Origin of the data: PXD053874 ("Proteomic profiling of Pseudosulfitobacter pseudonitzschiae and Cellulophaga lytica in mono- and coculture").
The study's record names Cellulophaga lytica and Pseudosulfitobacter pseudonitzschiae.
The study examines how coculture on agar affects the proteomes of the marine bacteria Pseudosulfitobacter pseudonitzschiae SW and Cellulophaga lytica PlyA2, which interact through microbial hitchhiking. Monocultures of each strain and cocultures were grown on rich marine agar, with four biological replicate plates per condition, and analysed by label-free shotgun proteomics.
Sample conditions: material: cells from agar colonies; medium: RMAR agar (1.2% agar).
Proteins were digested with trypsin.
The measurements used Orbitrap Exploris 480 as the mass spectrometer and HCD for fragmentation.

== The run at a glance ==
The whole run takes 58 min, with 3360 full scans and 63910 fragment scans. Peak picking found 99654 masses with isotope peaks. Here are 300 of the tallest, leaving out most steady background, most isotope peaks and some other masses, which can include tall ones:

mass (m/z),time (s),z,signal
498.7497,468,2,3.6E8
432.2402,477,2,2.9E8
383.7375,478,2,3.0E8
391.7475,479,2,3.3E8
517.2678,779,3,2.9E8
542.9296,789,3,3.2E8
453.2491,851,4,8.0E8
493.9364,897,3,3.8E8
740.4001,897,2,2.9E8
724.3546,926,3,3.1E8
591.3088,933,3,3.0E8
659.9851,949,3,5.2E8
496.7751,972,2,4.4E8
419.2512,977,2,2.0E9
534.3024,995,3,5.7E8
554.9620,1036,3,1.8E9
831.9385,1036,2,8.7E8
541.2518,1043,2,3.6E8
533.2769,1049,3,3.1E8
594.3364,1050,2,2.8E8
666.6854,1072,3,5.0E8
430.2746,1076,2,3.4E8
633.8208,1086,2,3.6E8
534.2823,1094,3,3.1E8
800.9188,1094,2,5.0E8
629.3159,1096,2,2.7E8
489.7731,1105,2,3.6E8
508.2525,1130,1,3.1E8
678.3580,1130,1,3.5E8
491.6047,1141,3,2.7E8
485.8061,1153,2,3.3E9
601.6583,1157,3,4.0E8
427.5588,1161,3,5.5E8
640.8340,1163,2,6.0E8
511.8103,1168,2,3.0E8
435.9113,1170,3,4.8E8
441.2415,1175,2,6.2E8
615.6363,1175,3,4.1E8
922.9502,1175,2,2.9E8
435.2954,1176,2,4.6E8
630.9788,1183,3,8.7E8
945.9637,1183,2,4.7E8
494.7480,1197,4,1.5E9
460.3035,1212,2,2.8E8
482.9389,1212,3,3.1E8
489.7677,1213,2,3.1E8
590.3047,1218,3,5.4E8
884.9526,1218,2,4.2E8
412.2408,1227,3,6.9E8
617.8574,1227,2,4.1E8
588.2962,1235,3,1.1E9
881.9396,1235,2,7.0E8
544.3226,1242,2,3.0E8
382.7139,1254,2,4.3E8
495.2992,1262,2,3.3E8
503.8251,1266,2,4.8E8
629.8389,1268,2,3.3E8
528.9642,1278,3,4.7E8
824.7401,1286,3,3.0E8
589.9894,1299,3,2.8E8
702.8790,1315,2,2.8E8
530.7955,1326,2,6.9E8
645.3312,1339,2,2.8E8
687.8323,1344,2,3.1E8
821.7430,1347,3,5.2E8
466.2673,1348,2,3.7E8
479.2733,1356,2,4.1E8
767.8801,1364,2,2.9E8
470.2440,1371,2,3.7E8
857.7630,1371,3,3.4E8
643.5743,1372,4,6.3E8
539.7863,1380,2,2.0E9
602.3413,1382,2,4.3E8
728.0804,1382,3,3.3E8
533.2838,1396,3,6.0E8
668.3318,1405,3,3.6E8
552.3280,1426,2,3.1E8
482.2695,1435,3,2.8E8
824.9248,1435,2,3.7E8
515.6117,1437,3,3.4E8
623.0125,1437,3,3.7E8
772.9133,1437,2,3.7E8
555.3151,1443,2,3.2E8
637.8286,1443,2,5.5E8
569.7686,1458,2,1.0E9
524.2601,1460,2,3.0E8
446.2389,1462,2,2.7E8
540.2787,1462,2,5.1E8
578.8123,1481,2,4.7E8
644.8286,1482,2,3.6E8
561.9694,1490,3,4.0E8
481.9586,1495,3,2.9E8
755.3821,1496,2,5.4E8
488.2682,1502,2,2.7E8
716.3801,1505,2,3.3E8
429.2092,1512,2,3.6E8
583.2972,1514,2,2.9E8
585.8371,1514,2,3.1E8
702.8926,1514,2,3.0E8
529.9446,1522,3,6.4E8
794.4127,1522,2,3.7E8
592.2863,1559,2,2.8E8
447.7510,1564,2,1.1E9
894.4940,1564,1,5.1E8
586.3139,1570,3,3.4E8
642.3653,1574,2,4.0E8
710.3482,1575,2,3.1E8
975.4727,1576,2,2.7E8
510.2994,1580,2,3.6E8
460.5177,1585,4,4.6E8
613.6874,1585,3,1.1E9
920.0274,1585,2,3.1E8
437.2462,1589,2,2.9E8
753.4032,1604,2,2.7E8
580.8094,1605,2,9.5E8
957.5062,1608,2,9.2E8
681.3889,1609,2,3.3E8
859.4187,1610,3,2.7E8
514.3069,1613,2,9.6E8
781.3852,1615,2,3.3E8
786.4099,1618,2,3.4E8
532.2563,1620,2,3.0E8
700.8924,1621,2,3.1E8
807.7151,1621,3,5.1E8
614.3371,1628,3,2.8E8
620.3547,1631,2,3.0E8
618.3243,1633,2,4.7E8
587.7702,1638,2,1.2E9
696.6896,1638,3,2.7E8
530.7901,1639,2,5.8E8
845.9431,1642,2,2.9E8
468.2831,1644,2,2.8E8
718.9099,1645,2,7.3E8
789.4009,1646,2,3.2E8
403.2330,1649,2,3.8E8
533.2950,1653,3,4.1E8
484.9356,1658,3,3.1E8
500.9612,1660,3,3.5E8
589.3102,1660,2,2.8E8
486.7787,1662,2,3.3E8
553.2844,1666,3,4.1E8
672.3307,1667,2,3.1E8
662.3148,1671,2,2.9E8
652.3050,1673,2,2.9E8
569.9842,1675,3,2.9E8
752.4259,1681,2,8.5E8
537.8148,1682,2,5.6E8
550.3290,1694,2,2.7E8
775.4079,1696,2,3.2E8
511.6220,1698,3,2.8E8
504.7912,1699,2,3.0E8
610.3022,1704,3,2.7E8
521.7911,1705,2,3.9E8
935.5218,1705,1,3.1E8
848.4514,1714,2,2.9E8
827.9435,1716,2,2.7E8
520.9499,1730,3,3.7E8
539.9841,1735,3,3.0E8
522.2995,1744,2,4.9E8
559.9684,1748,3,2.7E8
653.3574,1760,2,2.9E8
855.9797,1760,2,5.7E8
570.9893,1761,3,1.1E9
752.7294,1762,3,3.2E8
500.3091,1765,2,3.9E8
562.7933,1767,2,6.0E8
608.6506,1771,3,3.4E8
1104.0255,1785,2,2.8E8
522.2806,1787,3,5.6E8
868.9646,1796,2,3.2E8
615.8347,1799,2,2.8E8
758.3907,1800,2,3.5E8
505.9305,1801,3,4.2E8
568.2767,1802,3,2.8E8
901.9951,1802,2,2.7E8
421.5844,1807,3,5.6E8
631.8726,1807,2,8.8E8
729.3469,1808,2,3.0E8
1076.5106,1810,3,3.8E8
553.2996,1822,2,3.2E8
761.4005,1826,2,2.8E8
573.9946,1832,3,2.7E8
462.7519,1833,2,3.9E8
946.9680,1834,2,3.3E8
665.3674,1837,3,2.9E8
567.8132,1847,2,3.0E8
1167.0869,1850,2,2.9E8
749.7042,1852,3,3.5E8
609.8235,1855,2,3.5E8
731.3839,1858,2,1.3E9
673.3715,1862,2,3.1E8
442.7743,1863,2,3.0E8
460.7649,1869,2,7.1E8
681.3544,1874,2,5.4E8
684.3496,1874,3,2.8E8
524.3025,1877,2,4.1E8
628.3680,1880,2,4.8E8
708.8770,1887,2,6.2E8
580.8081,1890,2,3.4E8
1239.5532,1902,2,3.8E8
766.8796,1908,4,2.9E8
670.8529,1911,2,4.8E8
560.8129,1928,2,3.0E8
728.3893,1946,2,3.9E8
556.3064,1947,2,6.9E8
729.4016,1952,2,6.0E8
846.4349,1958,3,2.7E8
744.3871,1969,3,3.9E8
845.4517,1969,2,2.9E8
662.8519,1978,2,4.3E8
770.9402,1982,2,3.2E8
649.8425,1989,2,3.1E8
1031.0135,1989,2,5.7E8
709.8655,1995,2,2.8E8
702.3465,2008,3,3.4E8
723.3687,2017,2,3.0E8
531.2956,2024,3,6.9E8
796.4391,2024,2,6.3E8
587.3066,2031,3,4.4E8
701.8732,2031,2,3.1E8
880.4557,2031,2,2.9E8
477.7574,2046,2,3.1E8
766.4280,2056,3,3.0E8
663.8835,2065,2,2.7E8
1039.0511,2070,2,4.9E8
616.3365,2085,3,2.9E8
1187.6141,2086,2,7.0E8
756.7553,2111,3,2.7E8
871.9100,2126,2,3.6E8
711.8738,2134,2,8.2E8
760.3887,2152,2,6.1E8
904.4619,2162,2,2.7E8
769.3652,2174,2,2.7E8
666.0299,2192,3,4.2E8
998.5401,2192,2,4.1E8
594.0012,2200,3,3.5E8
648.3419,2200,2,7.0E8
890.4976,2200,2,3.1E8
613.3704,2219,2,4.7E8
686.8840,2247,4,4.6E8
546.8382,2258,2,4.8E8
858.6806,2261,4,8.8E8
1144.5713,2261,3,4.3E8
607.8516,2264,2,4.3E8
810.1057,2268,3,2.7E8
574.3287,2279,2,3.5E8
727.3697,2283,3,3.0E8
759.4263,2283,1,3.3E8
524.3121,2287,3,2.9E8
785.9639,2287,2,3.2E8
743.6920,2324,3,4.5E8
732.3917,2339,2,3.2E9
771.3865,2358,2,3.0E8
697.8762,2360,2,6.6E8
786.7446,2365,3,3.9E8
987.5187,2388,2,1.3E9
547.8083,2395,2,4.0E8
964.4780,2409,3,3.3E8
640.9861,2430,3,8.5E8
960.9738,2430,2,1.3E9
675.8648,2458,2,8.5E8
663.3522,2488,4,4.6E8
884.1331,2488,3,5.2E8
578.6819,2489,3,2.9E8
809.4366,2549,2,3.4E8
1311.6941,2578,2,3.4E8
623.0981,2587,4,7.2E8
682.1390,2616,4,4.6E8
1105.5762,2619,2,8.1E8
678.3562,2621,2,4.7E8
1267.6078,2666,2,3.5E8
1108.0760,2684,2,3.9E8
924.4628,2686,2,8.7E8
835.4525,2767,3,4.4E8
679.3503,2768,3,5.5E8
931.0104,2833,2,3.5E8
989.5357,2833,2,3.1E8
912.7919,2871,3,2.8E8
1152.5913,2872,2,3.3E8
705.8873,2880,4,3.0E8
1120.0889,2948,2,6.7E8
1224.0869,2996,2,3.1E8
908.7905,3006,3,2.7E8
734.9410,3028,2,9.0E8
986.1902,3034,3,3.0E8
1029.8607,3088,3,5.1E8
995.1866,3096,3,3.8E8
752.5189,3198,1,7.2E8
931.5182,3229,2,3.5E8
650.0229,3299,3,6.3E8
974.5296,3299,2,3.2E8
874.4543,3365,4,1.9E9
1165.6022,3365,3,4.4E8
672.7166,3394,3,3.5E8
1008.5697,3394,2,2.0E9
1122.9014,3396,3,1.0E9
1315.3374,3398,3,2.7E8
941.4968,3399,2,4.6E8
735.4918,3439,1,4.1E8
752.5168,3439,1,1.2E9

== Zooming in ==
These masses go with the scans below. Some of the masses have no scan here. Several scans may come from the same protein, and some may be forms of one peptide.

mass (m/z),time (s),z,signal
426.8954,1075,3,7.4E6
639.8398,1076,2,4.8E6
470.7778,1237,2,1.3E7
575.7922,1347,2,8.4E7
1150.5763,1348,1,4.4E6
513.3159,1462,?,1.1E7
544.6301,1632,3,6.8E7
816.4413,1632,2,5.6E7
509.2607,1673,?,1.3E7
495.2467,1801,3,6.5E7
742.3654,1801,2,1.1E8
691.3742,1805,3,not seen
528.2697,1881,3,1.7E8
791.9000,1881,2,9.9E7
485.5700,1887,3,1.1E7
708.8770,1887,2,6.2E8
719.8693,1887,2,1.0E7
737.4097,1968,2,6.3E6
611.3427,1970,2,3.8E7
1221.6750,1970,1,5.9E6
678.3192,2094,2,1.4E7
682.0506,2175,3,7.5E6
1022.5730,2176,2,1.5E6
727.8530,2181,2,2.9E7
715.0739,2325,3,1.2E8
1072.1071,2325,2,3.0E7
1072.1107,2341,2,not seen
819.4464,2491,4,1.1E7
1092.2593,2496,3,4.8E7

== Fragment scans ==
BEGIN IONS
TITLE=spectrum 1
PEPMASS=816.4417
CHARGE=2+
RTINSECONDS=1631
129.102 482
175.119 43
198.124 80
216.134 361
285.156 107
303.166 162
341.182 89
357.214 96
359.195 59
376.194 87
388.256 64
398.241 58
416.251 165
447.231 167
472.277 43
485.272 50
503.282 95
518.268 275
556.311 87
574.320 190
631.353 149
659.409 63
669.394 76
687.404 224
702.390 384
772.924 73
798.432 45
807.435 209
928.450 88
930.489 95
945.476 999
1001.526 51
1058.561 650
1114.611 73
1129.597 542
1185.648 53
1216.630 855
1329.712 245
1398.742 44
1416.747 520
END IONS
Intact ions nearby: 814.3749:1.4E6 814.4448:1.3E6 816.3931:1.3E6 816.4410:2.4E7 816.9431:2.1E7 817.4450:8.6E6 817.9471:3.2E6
Putative peptide: SKSLSAIQDALAANSR - very high
From: Small ribosomal subunit protein uS4 (rpsD, F0RF17)
Peaks accounted for: y1 175.119 | b2-H2O 198.124 | b2 216.134 | b3-H2O 285.156 | b3 303.166 | internal SLSA 359.195 | y3 376.194 | a4 388.256 | b4-H2O 398.241 | b4 416.251 | y4 447.231 | b5-H2O 485.272 | b5 503.282 | y5 518.268 | b6-H2O 556.311 | b6 574.320 | y6 631.353 | a7 659.409 | b7-H2O 669.394 | b7 687.404 | y7 702.390 | y15(2+) 772.924 | b8-NH3 798.432 | parent-H2O(2+) 807.435 | y9-NH3 928.450 | b9 930.489 | y9 945.476 | b10 1001.526 | y10 1058.561 | b11 1114.611 | y11 1129.597 | b12 1185.648 | y12 1216.630 | y13 1329.712 | y14-H2O 1398.742 | y14 1416.747

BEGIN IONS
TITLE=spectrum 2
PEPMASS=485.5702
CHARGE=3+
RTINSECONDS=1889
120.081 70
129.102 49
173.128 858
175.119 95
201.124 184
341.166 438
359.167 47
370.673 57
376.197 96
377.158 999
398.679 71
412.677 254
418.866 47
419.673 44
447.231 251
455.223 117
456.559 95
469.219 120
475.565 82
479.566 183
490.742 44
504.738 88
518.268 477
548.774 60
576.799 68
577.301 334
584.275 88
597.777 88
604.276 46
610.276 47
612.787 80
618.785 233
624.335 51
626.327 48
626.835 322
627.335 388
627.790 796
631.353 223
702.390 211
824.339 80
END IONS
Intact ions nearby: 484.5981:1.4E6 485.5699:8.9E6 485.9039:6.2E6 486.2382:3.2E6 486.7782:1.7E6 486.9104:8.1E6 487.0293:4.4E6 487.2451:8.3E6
Against scan 1, the neutral mass is about 177.18 Da lighter. Shared peaks include that scan's y1, y3, y4, y5, y6 and y7. Shifted by that mass: that scan's b10 to 824.339 (b8 here).
Putative peptide: SLSAIQDALAANSR + a calcium ion in place of two protons (+37.947 Da) (site open) - high
From: Small ribosomal subunit protein uS4 (rpsD, F0RF17)
Peaks accounted for: a2 173.128 | y1 175.119 | b2 201.124 | y3-NH3 359.167 | y3 376.197 | y12(3+) 418.866 | y8-NH3(2+) 419.673 | y4 447.231 | y13(3+) 456.559 | parent-H2O(3+) 479.566 | y5 518.268 | y11(2+) 584.275 | y12-H2O(2+) 618.785 | y12(2+) 627.790 | y6 631.353 | y7 702.390 | b8 824.339

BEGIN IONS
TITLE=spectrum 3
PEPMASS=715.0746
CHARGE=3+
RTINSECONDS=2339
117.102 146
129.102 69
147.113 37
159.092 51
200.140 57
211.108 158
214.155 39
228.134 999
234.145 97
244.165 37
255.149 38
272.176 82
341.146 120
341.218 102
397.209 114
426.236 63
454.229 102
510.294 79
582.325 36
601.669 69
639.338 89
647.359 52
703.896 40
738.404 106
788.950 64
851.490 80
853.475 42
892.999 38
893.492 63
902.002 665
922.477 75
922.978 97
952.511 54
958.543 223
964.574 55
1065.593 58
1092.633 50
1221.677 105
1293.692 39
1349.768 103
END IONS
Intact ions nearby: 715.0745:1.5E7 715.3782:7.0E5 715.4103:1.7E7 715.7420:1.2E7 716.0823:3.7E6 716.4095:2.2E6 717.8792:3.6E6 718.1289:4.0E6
Putative peptide: VQIPENIKEQLIVELYSK - very high
From: Small ribosomal subunit protein uS4 (rpsD, F0RF17)
Peaks accounted for: y1-H2O 129.102 | y1 147.113 | a2 200.140 | b2-NH3 211.108 | b2 228.134 | y2 234.145 | internal PEN 341.146 | b3 341.218 | y3 397.209 | internal IPEN 454.229 | y4 510.294 | internal PENIK 582.325 | y15(3+) 601.669 | y5 639.338 | y6 738.404 | y13(2+) 788.950 | y7 851.490 | y14(2+) 853.475 | y15-H2O(2+) 892.999 | y15-NH3(2+) 893.492 | y15(2+) 902.002 | y16(2+) 958.543 | y8 964.574 | y9 1092.633 | y10 1221.677 | y11 1349.768

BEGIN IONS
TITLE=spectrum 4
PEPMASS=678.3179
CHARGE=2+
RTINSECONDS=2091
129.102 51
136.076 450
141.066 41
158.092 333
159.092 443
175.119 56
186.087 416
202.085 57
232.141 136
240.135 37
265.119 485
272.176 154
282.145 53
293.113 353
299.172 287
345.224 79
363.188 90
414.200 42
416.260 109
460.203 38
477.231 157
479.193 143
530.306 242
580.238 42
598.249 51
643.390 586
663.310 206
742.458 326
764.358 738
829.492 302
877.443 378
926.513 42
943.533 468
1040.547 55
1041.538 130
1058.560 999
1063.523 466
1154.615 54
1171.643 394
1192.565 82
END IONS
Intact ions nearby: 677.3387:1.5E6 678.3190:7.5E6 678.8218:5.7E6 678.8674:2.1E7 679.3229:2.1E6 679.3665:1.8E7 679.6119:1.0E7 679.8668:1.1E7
Putative peptide: YEWITWNSEK - very high
From: Small ribosomal subunit protein uS4 (rpsD, F0RF17)
Peaks accounted for: y1-H2O 129.102 | imm(Y) 136.076 | imm(W) 159.092 | internal NS 202.085 | a2 265.119 | b2 293.113 | y3 363.188 | y4-NH3 460.203 | y4 477.231 | b3 479.193 | y5 663.310 | y6 764.358 | y7 877.443 | y8 1063.523 | y9 1192.565

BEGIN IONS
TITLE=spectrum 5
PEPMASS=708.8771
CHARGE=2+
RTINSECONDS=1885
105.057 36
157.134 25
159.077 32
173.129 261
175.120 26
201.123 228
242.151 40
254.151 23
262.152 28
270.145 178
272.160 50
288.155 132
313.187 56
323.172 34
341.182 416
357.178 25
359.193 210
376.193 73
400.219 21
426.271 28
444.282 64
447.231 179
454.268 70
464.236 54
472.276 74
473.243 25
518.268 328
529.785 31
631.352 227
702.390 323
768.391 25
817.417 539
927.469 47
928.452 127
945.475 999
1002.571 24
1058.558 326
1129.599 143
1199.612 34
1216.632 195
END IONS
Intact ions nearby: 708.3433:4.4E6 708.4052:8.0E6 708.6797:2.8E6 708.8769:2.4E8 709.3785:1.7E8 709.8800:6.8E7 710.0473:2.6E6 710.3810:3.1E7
Compared with scan 2, this peptide measures about 37.95 Da lighter. Shared peaks include scan 2's b2, y1, y3, y4, y5, y6 and y7.
Putative peptide: SLSAIQDALAANSR - very high
From: Small ribosomal subunit protein uS4 (rpsD, F0RF17)
Peaks accounted for: internal SA 159.077 | a2 173.129 | y1 175.120 | b2 201.123 | internal IQ 242.151 | internal LSA-H2O 254.151 | y2 262.152 | b3-H2O 270.145 | internal LSA 272.160 | b3 288.155 | internal AIQ 313.187 | b4-H2O 341.182 | internal IQD 357.178 | b4 359.193 | y3 376.193 | internal SAIQ 400.219 | a5 444.282 | y4 447.231 | b5-H2O 454.268 | y9-H2O(2+) 464.236 | b5 472.276 | y9(2+) 473.243 | y5 518.268 | y10(2+) 529.785 | y6 631.352 | y7 702.390 | b8-H2O 768.391 | y8 817.417 | y9-H2O 927.469 | y9-NH3 928.452 | y9 945.475 | y10 1058.558 | y11 1129.599 | y12-NH3 1199.612 | y12 1216.632

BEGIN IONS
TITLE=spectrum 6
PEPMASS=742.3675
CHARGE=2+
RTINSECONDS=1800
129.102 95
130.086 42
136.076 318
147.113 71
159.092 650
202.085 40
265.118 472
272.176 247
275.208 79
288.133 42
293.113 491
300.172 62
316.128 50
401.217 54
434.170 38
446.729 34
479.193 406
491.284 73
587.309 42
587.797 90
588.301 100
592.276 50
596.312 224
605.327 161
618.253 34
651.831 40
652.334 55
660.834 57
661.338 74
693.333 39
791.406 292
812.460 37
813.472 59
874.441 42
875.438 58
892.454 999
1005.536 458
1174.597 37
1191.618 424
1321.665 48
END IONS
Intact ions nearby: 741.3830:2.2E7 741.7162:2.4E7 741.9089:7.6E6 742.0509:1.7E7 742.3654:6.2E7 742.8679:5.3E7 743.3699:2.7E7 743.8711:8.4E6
Against scan 4, this peptide measures about 128.10 Da heavier. Shared peaks include scan 4's b2 and b3. Moved by the same mass: that scan's y3 to 491.284 (y4 here), y4 to 605.327 (y5 here), y5 to 791.406 (y6 here), y6 to 892.454 (y7 here), y7 to 1005.536 (y8 here).
Putative peptide: YEWITWNSEKK - very high
From: Small ribosomal subunit protein uS4 (rpsD, F0RF17)
Peaks accounted for: y1-H2O 129.102 | y1-NH3 130.086 | imm(Y) 136.076 | y1 147.113 | imm(W) 159.092 | a2 265.118 | internal WI-CO 272.176 | y2 275.208 | internal TW 288.133 | b2 293.113 | internal WI 300.172 | internal EW 316.128 | internal WIT 401.217 | y7(2+) 446.729 | b3 479.193 | y4 491.284 | y9-NH3(2+) 587.797 | y5-NH3 588.301 | b4 592.276 | y9(2+) 596.312 | y5 605.327 | y10-H2O(2+) 651.831 | y10-H2O(2+) M+1 652.334 | y10(2+) 660.834 | y10(2+) M+1 661.338 | y6 791.406 | y7-H2O 874.441 | y7 892.454 | y8 1005.536 | y9-NH3 1174.597 | y9 1191.618

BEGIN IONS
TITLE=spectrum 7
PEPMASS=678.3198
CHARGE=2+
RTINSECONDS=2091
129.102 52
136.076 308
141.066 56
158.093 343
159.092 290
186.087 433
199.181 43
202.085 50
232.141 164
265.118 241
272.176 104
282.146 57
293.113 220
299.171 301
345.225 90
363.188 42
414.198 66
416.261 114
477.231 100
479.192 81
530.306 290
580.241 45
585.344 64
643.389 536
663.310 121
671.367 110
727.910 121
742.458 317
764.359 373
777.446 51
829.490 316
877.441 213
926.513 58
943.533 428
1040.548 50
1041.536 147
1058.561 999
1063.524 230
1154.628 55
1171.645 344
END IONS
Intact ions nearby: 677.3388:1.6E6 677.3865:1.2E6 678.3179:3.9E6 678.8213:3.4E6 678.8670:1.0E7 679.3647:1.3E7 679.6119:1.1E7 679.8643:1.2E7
Same precursor as scan 4 and at about the same time. The peaks in common include scan 4's b2, b3, y3, y4, y5, y6, y7 and y8.
Putative peptide: YEWITWNSEK - very high
From: Small ribosomal subunit protein uS4 (rpsD, F0RF17)
Peaks accounted for: y1-H2O 129.102 | imm(Y) 136.076 | imm(W) 159.092 | a2 265.118 | b2 293.113 | y3 363.188 | y4 477.231 | b3 479.192 | y5 663.310 | y6 764.359 | y7 877.441 | y8 1063.524

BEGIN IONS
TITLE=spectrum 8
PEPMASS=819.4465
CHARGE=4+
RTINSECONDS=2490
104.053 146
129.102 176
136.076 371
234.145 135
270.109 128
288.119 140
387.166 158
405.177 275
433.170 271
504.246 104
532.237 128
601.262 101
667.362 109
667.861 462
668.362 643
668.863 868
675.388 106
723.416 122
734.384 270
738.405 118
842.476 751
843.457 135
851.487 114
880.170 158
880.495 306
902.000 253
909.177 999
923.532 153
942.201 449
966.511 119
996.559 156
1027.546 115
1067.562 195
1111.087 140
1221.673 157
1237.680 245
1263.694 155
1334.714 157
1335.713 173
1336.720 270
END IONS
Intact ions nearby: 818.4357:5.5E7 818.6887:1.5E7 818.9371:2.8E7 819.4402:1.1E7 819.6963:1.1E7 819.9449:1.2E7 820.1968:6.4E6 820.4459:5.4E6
Relative to scan 3, the neutral mass is about 1131.55 Da heavier. Recurring here: scan 3's y2, y6, y7, y10 and y15(2+).
Putative peptide: EGTYVSIPERVQIPENIKEQLIVELYSK - high
From: Small ribosomal subunit protein uS4 (rpsD, F0RF17)
Peaks accounted for: y1-H2O 129.102 | imm(Y) 136.076 | y2 234.145 | b3-H2O 270.109 | b3 288.119 | b4-H2O 433.170 | b5-H2O 532.237 | y11(2+) 675.388 | y12-NH3(2+) 723.416 | y6 738.405 | y21(3+) 842.476 | y7 851.487 | y22(3+) 880.170 | y15(2+) 902.000 | y23(3+) 909.177 | y24(3+) 942.201 | y25(3+) 996.559 | b18(2+) 1027.546 | y10 1221.673

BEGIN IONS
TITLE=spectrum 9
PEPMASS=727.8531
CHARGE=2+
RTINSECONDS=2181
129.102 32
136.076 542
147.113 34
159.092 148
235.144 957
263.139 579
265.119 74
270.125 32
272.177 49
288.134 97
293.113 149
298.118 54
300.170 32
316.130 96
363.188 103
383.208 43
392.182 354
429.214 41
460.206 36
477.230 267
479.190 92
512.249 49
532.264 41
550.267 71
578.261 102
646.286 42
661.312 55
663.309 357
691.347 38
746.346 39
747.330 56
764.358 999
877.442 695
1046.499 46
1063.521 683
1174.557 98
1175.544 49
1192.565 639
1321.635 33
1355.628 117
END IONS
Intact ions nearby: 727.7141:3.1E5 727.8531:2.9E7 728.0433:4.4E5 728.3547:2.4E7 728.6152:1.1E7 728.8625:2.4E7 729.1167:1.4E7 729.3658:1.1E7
Compared with scan 7, the neutral mass is about 99.07 Da heavier. The peaks in common include scan 7's y3, y4, y5, y6, y7 and y8. Moved by the same mass: scan 7's b2 to 392.182 (b3 here), b3 to 578.261 (b4 here).
Putative peptide: VYEWITWNSEK - very high
From: Small ribosomal subunit protein uS4 (rpsD, F0RF17)
Peaks accounted for: y1-H2O 129.102 | imm(Y) 136.076 | y1 147.113 | imm(W) 159.092 | a2 235.144 | b2 263.139 | internal YE-CO 265.119 | internal TW-H2O 270.125 | internal WI-CO 272.177 | internal TW 288.134 | internal YE 293.113 | internal EW-H2O 298.118 | internal WI 300.170 | internal EW 316.130 | y3 363.188 | b3 392.182 | internal EWI 429.214 | y4-NH3 460.206 | y4 477.230 | internal YEW 479.190 | y8(2+) 532.264 | a4 550.267 | b4 578.261 | y5-NH3 646.286 | y5 663.309 | b5 691.347 | y6-H2O 746.346 | y6-NH3 747.330 | y6 764.358 | y7 877.442 | y8-NH3 1046.499 | y8 1063.521 | y9-H2O 1174.557 | y9-NH3 1175.544 | y9 1192.565 | y10 1355.628

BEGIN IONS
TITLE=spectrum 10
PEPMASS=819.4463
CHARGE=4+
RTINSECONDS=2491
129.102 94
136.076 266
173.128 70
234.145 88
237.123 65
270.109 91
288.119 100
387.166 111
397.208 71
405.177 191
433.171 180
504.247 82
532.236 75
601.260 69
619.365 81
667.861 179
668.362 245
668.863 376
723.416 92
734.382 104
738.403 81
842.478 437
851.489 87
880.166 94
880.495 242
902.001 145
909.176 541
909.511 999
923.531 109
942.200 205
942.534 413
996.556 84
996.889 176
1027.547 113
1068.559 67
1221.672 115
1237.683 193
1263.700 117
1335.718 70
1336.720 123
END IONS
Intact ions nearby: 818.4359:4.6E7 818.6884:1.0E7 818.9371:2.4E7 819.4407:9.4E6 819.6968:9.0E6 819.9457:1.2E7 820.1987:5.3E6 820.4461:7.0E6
Same precursor as scan 8 and at about the same time. The peaks in common include that scan's y7, y10, y15(2+), y21(3+), y22(3+), y23(3+), y24(3+) and y25(3+).
Putative peptide: EGTYVSIPERVQIPENIKEQLIVELYSK - high
From: Small ribosomal subunit protein uS4 (rpsD, F0RF17)
Peaks accounted for: y1-H2O 129.102 | imm(Y) 136.076 | y2 234.145 | b3-H2O 270.109 | b3 288.119 | y3 397.208 | b4-H2O 433.171 | b5-H2O 532.236 | y12-NH3(2+) 723.416 | y6 738.403 | y21(3+) 842.478 | y7 851.489 | y22(3+) 880.166 | y22(3+) M+1 880.495 | y15(2+) 902.001 | y23(3+) 909.176 | y23(3+) M+1 909.511 | y24(3+) 942.200 | y24(3+) M+1 942.534 | y25(3+) 996.556 | y25(3+) M+1 996.889 | b18(2+) 1027.547 | y10 1221.672

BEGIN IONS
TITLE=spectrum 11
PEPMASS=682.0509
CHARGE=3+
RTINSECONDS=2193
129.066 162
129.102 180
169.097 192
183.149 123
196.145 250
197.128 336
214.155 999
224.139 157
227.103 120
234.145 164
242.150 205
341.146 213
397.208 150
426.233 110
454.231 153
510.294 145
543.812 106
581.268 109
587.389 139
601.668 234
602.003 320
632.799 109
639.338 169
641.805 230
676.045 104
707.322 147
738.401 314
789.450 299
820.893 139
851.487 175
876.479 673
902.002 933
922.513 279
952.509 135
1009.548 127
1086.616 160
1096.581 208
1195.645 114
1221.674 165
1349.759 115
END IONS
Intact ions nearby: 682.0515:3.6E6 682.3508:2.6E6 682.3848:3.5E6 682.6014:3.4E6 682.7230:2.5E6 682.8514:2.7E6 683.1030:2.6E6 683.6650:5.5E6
Against scan 3, this peptide measures about 99.07 Da lighter. Shared peaks include scan 3's y4, y5, y6, y7, y10, y11, y15(2+) and y15(3+). Moved by the same mass: scan 3's b3 to 242.150 (b2 here).
Putative peptide: QIPENIKEQLIVELYSK - very high
From: Small ribosomal subunit protein uS4 (rpsD, F0RF17)
Peaks accounted for: y1-H2O 129.102 | a2 214.155 | b2-H2O 224.139 | internal PE 227.103 | y2 234.145 | b2 242.150 | internal PEN 341.146 | y3 397.208 | internal IPEN 454.231 | y4 510.294 | y15(3+) 601.668 | y15(3+) M+1 602.003 | y5 639.338 | parent-H2O(3+) 676.045 | y6 738.401 | y7 851.487 | y15(2+) 902.002 | b8 952.509 | y10 1221.674 | y11 1349.759

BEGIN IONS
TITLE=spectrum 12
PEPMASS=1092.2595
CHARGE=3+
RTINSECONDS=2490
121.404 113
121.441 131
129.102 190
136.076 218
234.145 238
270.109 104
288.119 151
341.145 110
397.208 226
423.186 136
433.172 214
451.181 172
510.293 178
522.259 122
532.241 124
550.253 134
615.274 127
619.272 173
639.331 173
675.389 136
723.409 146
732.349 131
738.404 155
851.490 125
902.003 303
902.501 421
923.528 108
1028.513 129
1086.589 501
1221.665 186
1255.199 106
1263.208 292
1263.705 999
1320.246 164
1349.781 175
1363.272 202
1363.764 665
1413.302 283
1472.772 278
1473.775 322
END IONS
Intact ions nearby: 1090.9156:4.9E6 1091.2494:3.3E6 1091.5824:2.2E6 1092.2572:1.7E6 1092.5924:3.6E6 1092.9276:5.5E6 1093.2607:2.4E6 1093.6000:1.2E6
The same neutral mass as scan 8, in a different charge state and at about the same time. Recurring here: that scan's b3, y2, y6, y7, y10, y11(2+) and y15(2+).
Putative peptide: EGTYVSIPERVQIPENIKEQLIVELYSK - high
From: Small ribosomal subunit protein uS4 (rpsD, F0RF17)
Peaks accounted for: y1-H2O 129.102 | imm(Y) 136.076 | y2 234.145 | b3-H2O 270.109 | b3 288.119 | internal PEN 341.145 | y3 397.208 | a4 423.186 | b4-H2O 433.172 | b4 451.181 | y4 510.293 | a5 522.259 | b5-H2O 532.241 | b5 550.253 | b6-H2O 619.272 | y5 639.331 | y11(2+) 675.389 | y12-NH3(2+) 723.409 | b7-H2O 732.349 | y6 738.404 | y7 851.490 | y15(2+) 902.003 | y15(2+) M+1 902.501 | parent-NH3(3+) 1086.589 | y10 1221.665 | y21(2+) 1263.208 | y11 1349.781 | y23(2+) 1363.272 | b13 1472.772 | b13 M+1 1473.775

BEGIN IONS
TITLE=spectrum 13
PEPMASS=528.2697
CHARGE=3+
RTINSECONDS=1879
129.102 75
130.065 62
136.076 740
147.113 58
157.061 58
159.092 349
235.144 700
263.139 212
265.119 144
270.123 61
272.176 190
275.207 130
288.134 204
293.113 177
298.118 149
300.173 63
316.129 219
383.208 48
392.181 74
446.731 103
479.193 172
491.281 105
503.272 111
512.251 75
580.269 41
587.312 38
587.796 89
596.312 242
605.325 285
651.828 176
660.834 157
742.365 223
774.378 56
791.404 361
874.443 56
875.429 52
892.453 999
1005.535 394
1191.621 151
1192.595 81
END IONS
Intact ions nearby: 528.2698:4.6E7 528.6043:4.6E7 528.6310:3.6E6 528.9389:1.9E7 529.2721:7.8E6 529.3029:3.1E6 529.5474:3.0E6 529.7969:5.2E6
Against scan 6, this peptide measures about 99.07 Da heavier. The peaks in common include that scan's y5, y6, y7, y7(2+), y8, y9, y9(2+) and y10(2+). Shifted by that mass: scan 6's b2 to 392.181 (b3 here).
Putative peptide: VYEWITWNSEKK - very high
From: Small ribosomal subunit protein uS4 (rpsD, F0RF17)
Peaks accounted for: y1-H2O 129.102 | imm(Y) 136.076 | y1 147.113 | imm(W) 159.092 | a2 235.144 | b2 263.139 | internal YE-CO 265.119 | internal TW-H2O 270.123 | internal WI-CO 272.176 | y2 275.207 | internal TW 288.134 | internal YE 293.113 | internal EW-H2O 298.118 | internal WI 300.173 | internal EW 316.129 | b3 392.181 | y7(2+) 446.731 | internal YEW 479.193 | y4 491.281 | y8(2+) 503.272 | y5-H2O 587.312 | y9-NH3(2+) 587.796 | y9(2+) 596.312 | y5 605.325 | y10-H2O(2+) 651.828 | y10(2+) 660.834 | y11(2+) 742.365 | b6-H2O 774.378 | y6 791.404 | y7-H2O 874.443 | y7-NH3 875.429 | y7 892.453 | y8 1005.535 | y9 1191.621

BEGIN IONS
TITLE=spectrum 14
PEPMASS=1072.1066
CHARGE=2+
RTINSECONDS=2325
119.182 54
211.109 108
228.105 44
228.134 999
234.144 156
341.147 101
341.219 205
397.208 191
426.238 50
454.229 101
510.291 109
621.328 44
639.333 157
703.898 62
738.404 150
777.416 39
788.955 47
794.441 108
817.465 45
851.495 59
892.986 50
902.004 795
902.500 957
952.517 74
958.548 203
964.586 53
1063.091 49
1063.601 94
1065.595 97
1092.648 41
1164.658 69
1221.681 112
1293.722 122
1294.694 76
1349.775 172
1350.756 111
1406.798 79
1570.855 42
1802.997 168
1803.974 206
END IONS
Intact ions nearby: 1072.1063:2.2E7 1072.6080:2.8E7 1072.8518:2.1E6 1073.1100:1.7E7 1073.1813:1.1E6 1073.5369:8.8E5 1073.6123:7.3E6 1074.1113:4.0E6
Same neutral mass as scan 3, at another charge and at about the same time. The peaks in common include that scan's y7, y8, y9, y10, y11, y13(2+), y15(2+) and y16(2+).
Putative peptide: VQIPENIKEQLIVELYSK - very high
From: Small ribosomal subunit protein uS4 (rpsD, F0RF17)
Peaks accounted for: b2-NH3 211.109 | b2 228.134 | y2 234.144 | internal PEN 341.147 | b3 341.219 | y3 397.208 | internal IPEN 454.229 | y4 510.291 | y5-H2O 621.328 | y5 639.333 | y6 738.404 | b7-NH3 777.416 | y13(2+) 788.955 | b7 794.441 | b14(2+) 817.465 | y7 851.495 | y15-H2O(2+) 892.986 | y15(2+) 902.004 | y15(2+) M+1 902.500 | y16(2+) 958.548 | y8 964.586 | parent-H2O(2+) 1063.091 | parent-NH3(2+) 1063.601 | y9 1092.648 | y10 1221.681 | y11 1349.775 | y15 1802.997

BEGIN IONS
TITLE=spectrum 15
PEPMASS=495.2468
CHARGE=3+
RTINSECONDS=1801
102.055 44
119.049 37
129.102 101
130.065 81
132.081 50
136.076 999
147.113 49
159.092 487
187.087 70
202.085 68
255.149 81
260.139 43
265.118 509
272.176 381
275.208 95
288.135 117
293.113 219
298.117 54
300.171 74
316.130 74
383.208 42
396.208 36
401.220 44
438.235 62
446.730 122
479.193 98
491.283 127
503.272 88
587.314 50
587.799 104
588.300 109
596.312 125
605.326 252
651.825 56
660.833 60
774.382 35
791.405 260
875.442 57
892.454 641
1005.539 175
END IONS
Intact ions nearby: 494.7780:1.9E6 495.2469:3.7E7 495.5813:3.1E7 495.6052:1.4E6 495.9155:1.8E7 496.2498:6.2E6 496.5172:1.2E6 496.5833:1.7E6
The same neutral mass as scan 6, at another charge and at about the same time. Recurring here: that scan's y4, y5, y6, y7, y7(2+), y8, y9(2+) and y10(2+).
Putative peptide: YEWITWNSEKK - very high
From: Small ribosomal subunit protein uS4 (rpsD, F0RF17)
Peaks accounted for: imm(E) 102.055 | y1-H2O 129.102 | imm(Y) 136.076 | y1 147.113 | imm(W) 159.092 | internal TW-CO 260.139 | a2 265.118 | internal WI-CO 272.176 | y2 275.208 | internal TW 288.135 | b2 293.113 | internal EW-H2O 298.117 | internal WI 300.171 | internal EW 316.130 | internal WIT-H2O 383.208 | y6(2+) 396.208 | internal WIT 401.220 | y7(2+) 446.730 | b3 479.193 | y4 491.283 | y8(2+) 503.272 | y5-H2O 587.314 | y9-NH3(2+) 587.799 | y5-NH3 588.300 | y9(2+) 596.312 | y5 605.326 | y10-H2O(2+) 651.825 | y10(2+) 660.833 | y6-NH3 774.382 | y6 791.405 | y7 892.454 | y8 1005.539

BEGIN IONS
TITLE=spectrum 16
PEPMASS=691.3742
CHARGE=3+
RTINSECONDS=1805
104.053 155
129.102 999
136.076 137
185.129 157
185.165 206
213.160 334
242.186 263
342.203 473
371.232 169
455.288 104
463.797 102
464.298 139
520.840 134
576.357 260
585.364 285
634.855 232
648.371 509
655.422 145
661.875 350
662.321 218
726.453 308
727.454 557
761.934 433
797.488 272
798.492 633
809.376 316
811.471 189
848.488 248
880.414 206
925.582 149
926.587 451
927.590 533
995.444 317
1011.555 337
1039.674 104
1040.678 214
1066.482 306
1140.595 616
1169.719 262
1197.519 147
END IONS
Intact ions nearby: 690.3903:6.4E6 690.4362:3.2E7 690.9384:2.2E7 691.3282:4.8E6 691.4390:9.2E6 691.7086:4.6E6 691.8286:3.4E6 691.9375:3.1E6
Putative peptide: EGTYVSIPERVQIPENIK - low
From: Small ribosomal subunit protein uS4 (rpsD, F0RF17), if the peptide is right
Peaks accounted for: y1-H2O 129.102 | imm(Y) 136.076 | y2-H2O 242.186 | y11(2+) 661.875 | y13(2+) 761.934 | y14(2+) 811.471
Probably mixed in: LVEIKAPEVILR, charge 2, m/z 690.44; its peaks: b2 213.160 | b3 342.203 | b4 455.288 | y6 726.453 | y7 797.488 | y8 925.582

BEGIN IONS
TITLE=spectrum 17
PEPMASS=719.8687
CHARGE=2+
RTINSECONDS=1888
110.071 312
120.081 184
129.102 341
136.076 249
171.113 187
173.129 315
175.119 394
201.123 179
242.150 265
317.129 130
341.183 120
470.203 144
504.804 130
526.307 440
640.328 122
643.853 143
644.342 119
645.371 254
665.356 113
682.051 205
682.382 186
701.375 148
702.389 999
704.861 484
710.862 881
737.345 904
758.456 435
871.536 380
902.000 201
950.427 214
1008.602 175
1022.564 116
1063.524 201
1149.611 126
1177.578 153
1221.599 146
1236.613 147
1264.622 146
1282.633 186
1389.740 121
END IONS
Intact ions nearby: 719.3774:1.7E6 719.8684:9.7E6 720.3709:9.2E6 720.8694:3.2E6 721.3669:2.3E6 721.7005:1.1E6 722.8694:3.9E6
Putative peptide: no peptide assigned

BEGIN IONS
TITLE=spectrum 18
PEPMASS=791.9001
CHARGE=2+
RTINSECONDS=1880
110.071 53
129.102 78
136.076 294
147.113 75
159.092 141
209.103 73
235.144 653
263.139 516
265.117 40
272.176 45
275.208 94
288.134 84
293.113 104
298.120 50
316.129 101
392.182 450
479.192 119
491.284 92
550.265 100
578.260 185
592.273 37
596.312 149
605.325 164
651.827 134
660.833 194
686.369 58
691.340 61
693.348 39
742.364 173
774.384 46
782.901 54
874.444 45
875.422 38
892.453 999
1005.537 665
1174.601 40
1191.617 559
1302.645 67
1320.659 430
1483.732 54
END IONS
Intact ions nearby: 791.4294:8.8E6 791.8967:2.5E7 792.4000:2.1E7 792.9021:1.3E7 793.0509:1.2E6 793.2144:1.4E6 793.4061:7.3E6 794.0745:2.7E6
Same neutral mass as scan 13, at another charge and at about the same time. Shared peaks include that scan's y4, y5, y7, y8, y9, y9(2+), y10(2+) and y11(2+).
Putative peptide: VYEWITWNSEKK - very high
From: Small ribosomal subunit protein uS4 (rpsD, F0RF17)
Peaks accounted for: y1-H2O 129.102 | imm(Y) 136.076 | y1 147.113 | imm(W) 159.092 | a2 235.144 | b2 263.139 | internal YE-CO 265.117 | y2 275.208 | internal TW 288.134 | internal YE 293.113 | internal EW-H2O 298.120 | internal EW 316.129 | b3 392.182 | internal YEW 479.192 | y4 491.284 | a4 550.265 | b4 578.260 | internal YEWI 592.273 | y9(2+) 596.312 | y5 605.325 | y10-H2O(2+) 651.827 | y10(2+) 660.833 | b5 691.340 | y11(2+) 742.364 | b6-H2O 774.384 | parent-H2O(2+) 782.901 | y7-H2O 874.444 | y7-NH3 875.422 | y7 892.453 | y8 1005.537 | y9 1191.617 | y10-H2O 1302.645 | y10 1320.659 | y11 1483.732

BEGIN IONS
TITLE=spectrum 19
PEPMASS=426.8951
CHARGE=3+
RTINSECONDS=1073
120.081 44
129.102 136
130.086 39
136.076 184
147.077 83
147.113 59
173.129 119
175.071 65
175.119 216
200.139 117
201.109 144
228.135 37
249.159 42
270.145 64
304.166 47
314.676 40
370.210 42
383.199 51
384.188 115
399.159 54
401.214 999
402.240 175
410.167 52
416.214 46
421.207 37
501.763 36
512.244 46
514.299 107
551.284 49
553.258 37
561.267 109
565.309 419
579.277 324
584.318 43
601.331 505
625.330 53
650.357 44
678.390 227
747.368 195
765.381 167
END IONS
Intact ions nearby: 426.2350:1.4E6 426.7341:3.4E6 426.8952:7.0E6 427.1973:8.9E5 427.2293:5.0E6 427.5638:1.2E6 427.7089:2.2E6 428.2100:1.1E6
Putative peptide: KEGTYVSIPER - very high
From: Small ribosomal subunit protein uS4 (rpsD, F0RF17)
Peaks accounted for: imm(Y) 136.076 | y1 175.119 | y3(2+) 201.109 | y3-NH3 384.188 | y3 401.214 | b4 416.214 | internal GTYV 421.207 | y4 514.299 | a5 551.284 | b5-H2O 561.267 | b5 579.277 | y5 601.331 | b7-H2O 747.368 | b7 765.381

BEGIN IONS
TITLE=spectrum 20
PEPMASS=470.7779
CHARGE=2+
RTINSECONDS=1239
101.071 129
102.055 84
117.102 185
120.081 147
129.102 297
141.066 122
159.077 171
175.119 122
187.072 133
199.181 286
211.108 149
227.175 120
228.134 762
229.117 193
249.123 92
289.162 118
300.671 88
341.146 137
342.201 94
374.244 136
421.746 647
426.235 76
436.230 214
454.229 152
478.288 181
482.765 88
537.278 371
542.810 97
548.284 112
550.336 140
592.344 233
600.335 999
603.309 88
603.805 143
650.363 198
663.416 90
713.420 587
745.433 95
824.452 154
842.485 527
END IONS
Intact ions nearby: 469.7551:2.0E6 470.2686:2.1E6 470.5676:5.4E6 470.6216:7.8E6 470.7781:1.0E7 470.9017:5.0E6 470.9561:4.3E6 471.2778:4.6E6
Compared with scan 14, this peptide measures about 1202.66 Da lighter. Recurring here: that scan's b2. Moved by the same mass, divided by the ion's charge: scan 14's y15 to 600.335 (y5 here), y15(2+) to 300.671 (y5(2+) here).
Putative peptide: VQIPENIK - high
From: Small ribosomal subunit protein uS4 (rpsD, F0RF17)
Peaks accounted for: imm(Q) 101.071 | imm(E) 102.055 | y1-H2O 129.102 | b2-NH3 211.108 | b2 228.134 | y5(2+) 300.671 | internal PEN 341.146 | y3 374.244 | internal IPEN 454.229 | y5 600.335 | y6 713.420 | y7-NH3 824.452
Probably mixed in: GEQMGEKITFGGR, charge 3, m/z 470.57; its peaks: y1 175.119 | b2 187.072 | y3 289.162 | y4 436.230 | y5 537.278 | y6 650.363

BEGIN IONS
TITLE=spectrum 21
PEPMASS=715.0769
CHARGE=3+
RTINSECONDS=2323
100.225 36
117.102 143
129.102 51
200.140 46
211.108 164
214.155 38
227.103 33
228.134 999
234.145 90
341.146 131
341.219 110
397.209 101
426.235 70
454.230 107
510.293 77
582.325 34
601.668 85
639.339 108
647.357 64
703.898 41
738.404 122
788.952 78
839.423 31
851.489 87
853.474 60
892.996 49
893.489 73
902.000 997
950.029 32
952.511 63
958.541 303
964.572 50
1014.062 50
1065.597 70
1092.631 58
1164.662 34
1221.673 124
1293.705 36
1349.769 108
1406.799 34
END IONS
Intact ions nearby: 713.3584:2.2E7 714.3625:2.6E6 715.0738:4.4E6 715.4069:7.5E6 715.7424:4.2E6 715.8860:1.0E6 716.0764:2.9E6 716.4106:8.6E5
The same precursor as scan 3 and at about the same time. Shared peaks include that scan's y9, y10, y11, y13(2+), y14(2+), y15(2+), y15(3+) and y16(2+).
Putative peptide: VQIPENIKEQLIVELYSK - very high
From: Small ribosomal subunit protein uS4 (rpsD, F0RF17)
Peaks accounted for: y1-H2O 129.102 | a2 200.140 | b2-NH3 211.108 | internal PE 227.103 | b2 228.134 | y2 234.145 | internal PEN 341.146 | b3 341.219 | y3 397.209 | internal IPEN 454.230 | y4 510.293 | internal PENIK 582.325 | y15(3+) 601.668 | y5 639.339 | y6 738.404 | y13(2+) 788.952 | y7 851.489 | y14(2+) 853.474 | y15-H2O(2+) 892.996 | y15-NH3(2+) 893.489 | y15(2+) 902.000 | y16-NH3(2+) 950.029 | y16(2+) 958.541 | y8 964.572 | y17-NH3(2+) 1014.062 | y9 1092.631 | y10 1221.673 | y11 1349.769

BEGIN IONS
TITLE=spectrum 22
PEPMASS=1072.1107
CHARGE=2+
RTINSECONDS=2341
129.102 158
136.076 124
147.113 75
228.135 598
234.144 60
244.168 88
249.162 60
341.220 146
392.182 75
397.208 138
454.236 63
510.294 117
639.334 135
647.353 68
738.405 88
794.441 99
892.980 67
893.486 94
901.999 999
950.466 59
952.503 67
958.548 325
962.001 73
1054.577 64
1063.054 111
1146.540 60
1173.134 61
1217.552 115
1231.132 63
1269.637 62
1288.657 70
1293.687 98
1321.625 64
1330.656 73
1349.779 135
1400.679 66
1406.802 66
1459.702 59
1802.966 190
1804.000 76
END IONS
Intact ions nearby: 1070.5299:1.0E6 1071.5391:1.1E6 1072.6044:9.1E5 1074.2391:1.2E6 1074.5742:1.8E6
Same neutral mass as scan 21, at another charge and at about the same time. The peaks in common include scan 21's y2, y3, y4, y5, y6, y11, y15(2+) and y16(2+).
Putative peptide: VQIPENIKEQLIVELYSK - very high
From: Small ribosomal subunit protein uS4 (rpsD, F0RF17)
Peaks accounted for: y1-H2O 129.102 | imm(Y) 136.076 | y1 147.113 | b2 228.135 | y2 234.144 | b3 341.220 | y3 397.208 | y4 510.294 | y5 639.334 | y6 738.405 | b7 794.441 | y15-H2O(2+) 892.980 | y15-NH3(2+) 893.486 | y15(2+) 901.999 | y16(2+) 958.548 | y11 1349.779 | y15 1802.966

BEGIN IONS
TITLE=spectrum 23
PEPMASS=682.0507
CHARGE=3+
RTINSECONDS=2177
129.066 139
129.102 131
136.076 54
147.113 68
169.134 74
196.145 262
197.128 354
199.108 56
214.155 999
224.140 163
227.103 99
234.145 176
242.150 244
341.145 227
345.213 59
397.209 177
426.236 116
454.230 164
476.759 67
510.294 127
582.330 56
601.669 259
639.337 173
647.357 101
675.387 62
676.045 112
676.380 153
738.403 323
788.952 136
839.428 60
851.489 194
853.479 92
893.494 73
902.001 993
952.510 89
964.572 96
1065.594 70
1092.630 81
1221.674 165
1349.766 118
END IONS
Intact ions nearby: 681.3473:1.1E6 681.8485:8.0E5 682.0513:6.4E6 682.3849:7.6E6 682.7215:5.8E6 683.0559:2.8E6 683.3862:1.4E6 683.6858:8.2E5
Same precursor as scan 11 and at about the same time. The peaks in common include scan 11's y4, y5, y6, y7, y10, y11, y15(2+) and y15(3+).
Putative peptide: QIPENIKEQLIVELYSK - very high
From: Small ribosomal subunit protein uS4 (rpsD, F0RF17)
Peaks accounted for: y1-H2O 129.102 | imm(Y) 136.076 | y1 147.113 | y3(2+) 199.108 | a2 214.155 | b2-H2O 224.140 | internal PE 227.103 | y2 234.145 | b2 242.150 | internal PEN 341.145 | y3 397.209 | internal IPEN 454.230 | b8(2+) 476.759 | y4 510.294 | internal PENIK 582.330 | y15(3+) 601.669 | y5 639.337 | y11(2+) 675.387 | parent-H2O(3+) 676.045 | parent-NH3(3+) 676.380 | y6 738.403 | y13(2+) 788.952 | y7 851.489 | y14(2+) 853.479 | y15-NH3(2+) 893.494 | y15(2+) 902.001 | b8 952.510 | y8 964.572 | y9 1092.630 | y10 1221.674 | y11 1349.766

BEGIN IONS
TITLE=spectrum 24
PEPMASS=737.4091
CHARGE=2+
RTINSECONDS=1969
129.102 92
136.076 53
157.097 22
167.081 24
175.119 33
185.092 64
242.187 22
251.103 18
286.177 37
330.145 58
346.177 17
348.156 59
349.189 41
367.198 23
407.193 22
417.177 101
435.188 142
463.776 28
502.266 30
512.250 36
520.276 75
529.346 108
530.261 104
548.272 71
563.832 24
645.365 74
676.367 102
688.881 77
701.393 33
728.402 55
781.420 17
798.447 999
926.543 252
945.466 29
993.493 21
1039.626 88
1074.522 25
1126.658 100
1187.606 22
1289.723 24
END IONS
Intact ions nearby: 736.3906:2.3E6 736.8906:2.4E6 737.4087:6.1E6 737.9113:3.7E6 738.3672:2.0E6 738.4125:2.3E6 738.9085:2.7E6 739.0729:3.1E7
Putative peptide: PSYSLKPGDVVGVR - very high
From: Small ribosomal subunit protein uS4 (rpsD, F0RF17)
Peaks accounted for: imm(Y) 136.076 | a2 157.097 | b2-H2O 167.081 | y1 175.119 | b2 185.092 | internal LK 242.187 | internal SY 251.103 | b3-H2O 330.145 | b3 348.156 | a4 407.193 | b4-H2O 417.177 | b4 435.188 | y9(2+) 463.776 | a5 520.276 | y5 529.346 | b5-H2O 530.261 | b5 548.272 | y11(2+) 563.832 | y12(2+) 645.365 | b6 676.367 | y13(2+) 688.881 | y7 701.393 | parent-H2O(2+) 728.402 | y8-NH3 781.420 | y8 798.447 | y9 926.543 | b9 945.466 | y10 1039.626 | y11 1126.658 | y12 1289.723

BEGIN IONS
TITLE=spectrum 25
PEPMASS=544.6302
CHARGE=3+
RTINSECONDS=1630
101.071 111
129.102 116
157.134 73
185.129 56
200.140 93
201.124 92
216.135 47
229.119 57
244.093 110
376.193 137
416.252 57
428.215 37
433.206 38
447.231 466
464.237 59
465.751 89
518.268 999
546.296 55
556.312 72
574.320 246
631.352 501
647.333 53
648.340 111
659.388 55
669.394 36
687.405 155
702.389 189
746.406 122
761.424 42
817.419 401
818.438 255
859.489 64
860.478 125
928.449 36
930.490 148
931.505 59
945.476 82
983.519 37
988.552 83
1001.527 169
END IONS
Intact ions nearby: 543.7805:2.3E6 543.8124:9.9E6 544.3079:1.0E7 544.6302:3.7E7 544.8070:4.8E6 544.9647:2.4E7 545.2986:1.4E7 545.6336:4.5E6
The same neutral mass as scan 1, at another charge and at about the same time. Shared peaks include scan 1's b9, b10, y3, y4, y5, y6, y7 and y9.
Putative peptide: SKSLSAIQDALAANSR - very high
From: Small ribosomal subunit protein uS4 (rpsD, F0RF17)
Peaks accounted for: imm(Q) 101.071 | internal AI-CO 157.134 | internal AI 185.129 | internal SL 201.124 | b2 216.135 | internal QD 244.093 | y3 376.193 | b4 416.252 | internal AIQD 428.215 | y4 447.231 | y9-H2O(2+) 464.237 | b9(2+) 465.751 | y5 518.268 | b6-H2O 556.312 | b6 574.320 | y6 631.352 | b7-H2O 669.394 | b7 687.405 | y7 702.389 | y8 817.419 | y9-NH3 928.449 | b9 930.490 | y9 945.476 | b10-H2O 983.519 | b10 1001.527

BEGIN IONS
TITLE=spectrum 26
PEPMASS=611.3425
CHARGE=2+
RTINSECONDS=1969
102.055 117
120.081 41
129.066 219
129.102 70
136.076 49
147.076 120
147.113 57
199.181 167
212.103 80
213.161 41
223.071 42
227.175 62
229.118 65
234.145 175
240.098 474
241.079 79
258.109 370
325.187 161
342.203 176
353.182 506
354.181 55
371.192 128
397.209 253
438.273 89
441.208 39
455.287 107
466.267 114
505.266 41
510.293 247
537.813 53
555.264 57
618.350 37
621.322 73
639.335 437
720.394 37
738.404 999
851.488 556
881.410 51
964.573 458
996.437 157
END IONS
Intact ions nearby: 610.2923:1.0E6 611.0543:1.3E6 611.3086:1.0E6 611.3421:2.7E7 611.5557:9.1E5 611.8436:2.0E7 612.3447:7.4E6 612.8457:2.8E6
Relative to scan 23, this peptide measures about 822.46 Da lighter. The peaks in common include that scan's y1, y2, y3, y4, y5, y6, y7 and y8.
Putative peptide: EQLIVELYSK - very high
From: Small ribosomal subunit protein uS4 (rpsD, F0RF17)
Peaks accounted for: a1 102.055 | y1-H2O 129.102 | imm(Y) 136.076 | y1 147.113 | internal LI-CO 199.181 | internal IV 213.161 | internal LI 227.175 | internal VE 229.118 | y2 234.145 | b2-H2O 240.098 | b2-NH3 241.079 | b2 258.109 | internal IVE 342.203 | b3-H2O 353.182 | b3 371.192 | y3 397.209 | internal LIVE 455.287 | b4-H2O 466.267 | internal VELY 505.266 | y4 510.293 | y9-H2O(2+) 537.813 | y5-H2O 621.322 | y5 639.335 | y6-H2O 720.394 | y6 738.404 | y7 851.488 | y8 964.573

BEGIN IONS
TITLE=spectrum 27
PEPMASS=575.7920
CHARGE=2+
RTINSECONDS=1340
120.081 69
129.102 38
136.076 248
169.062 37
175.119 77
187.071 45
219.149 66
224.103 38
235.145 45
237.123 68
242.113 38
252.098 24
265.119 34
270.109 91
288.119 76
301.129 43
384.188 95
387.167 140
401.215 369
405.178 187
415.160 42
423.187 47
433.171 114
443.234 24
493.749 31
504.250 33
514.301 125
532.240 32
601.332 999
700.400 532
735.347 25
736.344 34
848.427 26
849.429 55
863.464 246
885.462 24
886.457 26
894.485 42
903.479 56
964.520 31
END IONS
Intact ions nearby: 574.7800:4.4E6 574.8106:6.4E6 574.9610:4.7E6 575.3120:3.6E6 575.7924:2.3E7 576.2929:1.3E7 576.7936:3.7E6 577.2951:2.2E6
Compared with scan 19, the neutral mass is about 128.09 Da lighter. Recurring here: that scan's y1, y3, y4 and y5. Moved by the same mass: scan 19's b4 to 288.119 (b3 here).
Putative peptide: EGTYVSIPER - very high
From: Small ribosomal subunit protein uS4 (rpsD, F0RF17)
Peaks accounted for: imm(Y) 136.076 | b2-H2O 169.062 | y1 175.119 | b2 187.071 | internal TY-CO 237.123 | internal TY 265.119 | b3-H2O 270.109 | b3 288.119 | y3-NH3 384.188 | y3 401.215 | b4-H2O 433.171 | y4 514.301 | b5-H2O 532.240 | y5 601.332 | y6 700.400 | y7 863.464 | y8 964.520

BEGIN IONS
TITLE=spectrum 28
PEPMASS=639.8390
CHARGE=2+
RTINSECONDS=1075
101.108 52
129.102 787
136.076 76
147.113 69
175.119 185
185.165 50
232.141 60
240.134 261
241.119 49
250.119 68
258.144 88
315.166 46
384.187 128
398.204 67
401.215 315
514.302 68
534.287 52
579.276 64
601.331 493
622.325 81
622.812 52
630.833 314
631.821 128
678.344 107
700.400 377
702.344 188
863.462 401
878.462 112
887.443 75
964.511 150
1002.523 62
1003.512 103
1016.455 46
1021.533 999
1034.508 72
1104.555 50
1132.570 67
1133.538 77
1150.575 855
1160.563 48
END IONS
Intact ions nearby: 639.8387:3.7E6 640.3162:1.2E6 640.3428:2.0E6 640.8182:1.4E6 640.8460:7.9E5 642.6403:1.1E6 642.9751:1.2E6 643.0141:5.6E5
Same neutral mass as scan 19, in a different charge state and at about the same time. The peaks in common include that scan's b5, y1, y3, y4 and y5.
Putative peptide: KEGTYVSIPER - very high
From: Small ribosomal subunit protein uS4 (rpsD, F0RF17)
Peaks accounted for: a1 101.108 | imm(Y) 136.076 | y1 175.119 | b2-H2O 240.134 | b2-NH3 241.119 | b2 258.144 | b3 315.166 | y3-NH3 384.187 | b4-H2O 398.204 | y3 401.215 | y4 514.302 | b5 579.276 | y5 601.331 | parent-H2O(2+) 630.833 | b6 678.344 | y6 700.400 | y7 863.462 | b8 878.462 | y8 964.511 | y9-H2O 1003.512 | y9 1021.533 | b10 1104.555 | y10-H2O 1132.570 | y10-NH3 1133.538 | y10 1150.575

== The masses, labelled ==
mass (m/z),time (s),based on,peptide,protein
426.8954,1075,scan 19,KEGTYVSIPER,rpsD
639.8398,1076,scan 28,KEGTYVSIPER,rpsD
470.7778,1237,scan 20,VQIPENIK,rpsD
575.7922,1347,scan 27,EGTYVSIPER,rpsD
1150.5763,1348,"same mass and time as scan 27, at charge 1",EGTYVSIPER,rpsD
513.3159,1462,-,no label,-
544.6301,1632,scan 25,SKSLSAIQDALAANSR,rpsD
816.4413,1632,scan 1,SKSLSAIQDALAANSR,rpsD
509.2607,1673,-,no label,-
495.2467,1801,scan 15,YEWITWNSEKK,rpsD
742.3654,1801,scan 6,YEWITWNSEKK,rpsD
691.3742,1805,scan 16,EGTYVSIPERVQIPENIK (uncertain),"rpsD, if the peptide is right"
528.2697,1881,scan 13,VYEWITWNSEKK,rpsD
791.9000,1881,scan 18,VYEWITWNSEKK,rpsD
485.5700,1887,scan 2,"SLSAIQDALAANSR and a calcium ion in place of two protons (+37.947 Da), position not fixed by the fragments",rpsD
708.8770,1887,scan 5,SLSAIQDALAANSR,rpsD
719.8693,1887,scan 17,no label,-
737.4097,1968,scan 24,PSYSLKPGDVVGVR,rpsD
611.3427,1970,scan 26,EQLIVELYSK,rpsD
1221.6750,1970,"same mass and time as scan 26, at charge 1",EQLIVELYSK,rpsD
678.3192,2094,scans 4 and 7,YEWITWNSEK,rpsD
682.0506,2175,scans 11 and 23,QIPENIKEQLIVELYSK,rpsD
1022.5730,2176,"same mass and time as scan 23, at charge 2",QIPENIKEQLIVELYSK,rpsD
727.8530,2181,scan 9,VYEWITWNSEK,rpsD
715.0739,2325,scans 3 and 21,VQIPENIKEQLIVELYSK,rpsD
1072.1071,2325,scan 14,VQIPENIKEQLIVELYSK,rpsD
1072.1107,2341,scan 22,VQIPENIKEQLIVELYSK,rpsD
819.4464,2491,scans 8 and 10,EGTYVSIPERVQIPENIKEQLIVELYSK,rpsD
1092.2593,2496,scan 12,EGTYVSIPERVQIPENIKEQLIVELYSK,rpsD

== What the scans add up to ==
- Scans 1, 2, 3, 4, 5, 6, 7, 8, 9, 10, 11, 12, 13, 14, 15, 18, 19, 20, 21, 22, 23, 24, 25, 26, 27 and 28: 14 peptides of Small ribosomal subunit protein uS4 (rpsD, F0RF17). These scans cover residues 130-143 and 146-201 of its 201 residues. Scan 16 may belong here too.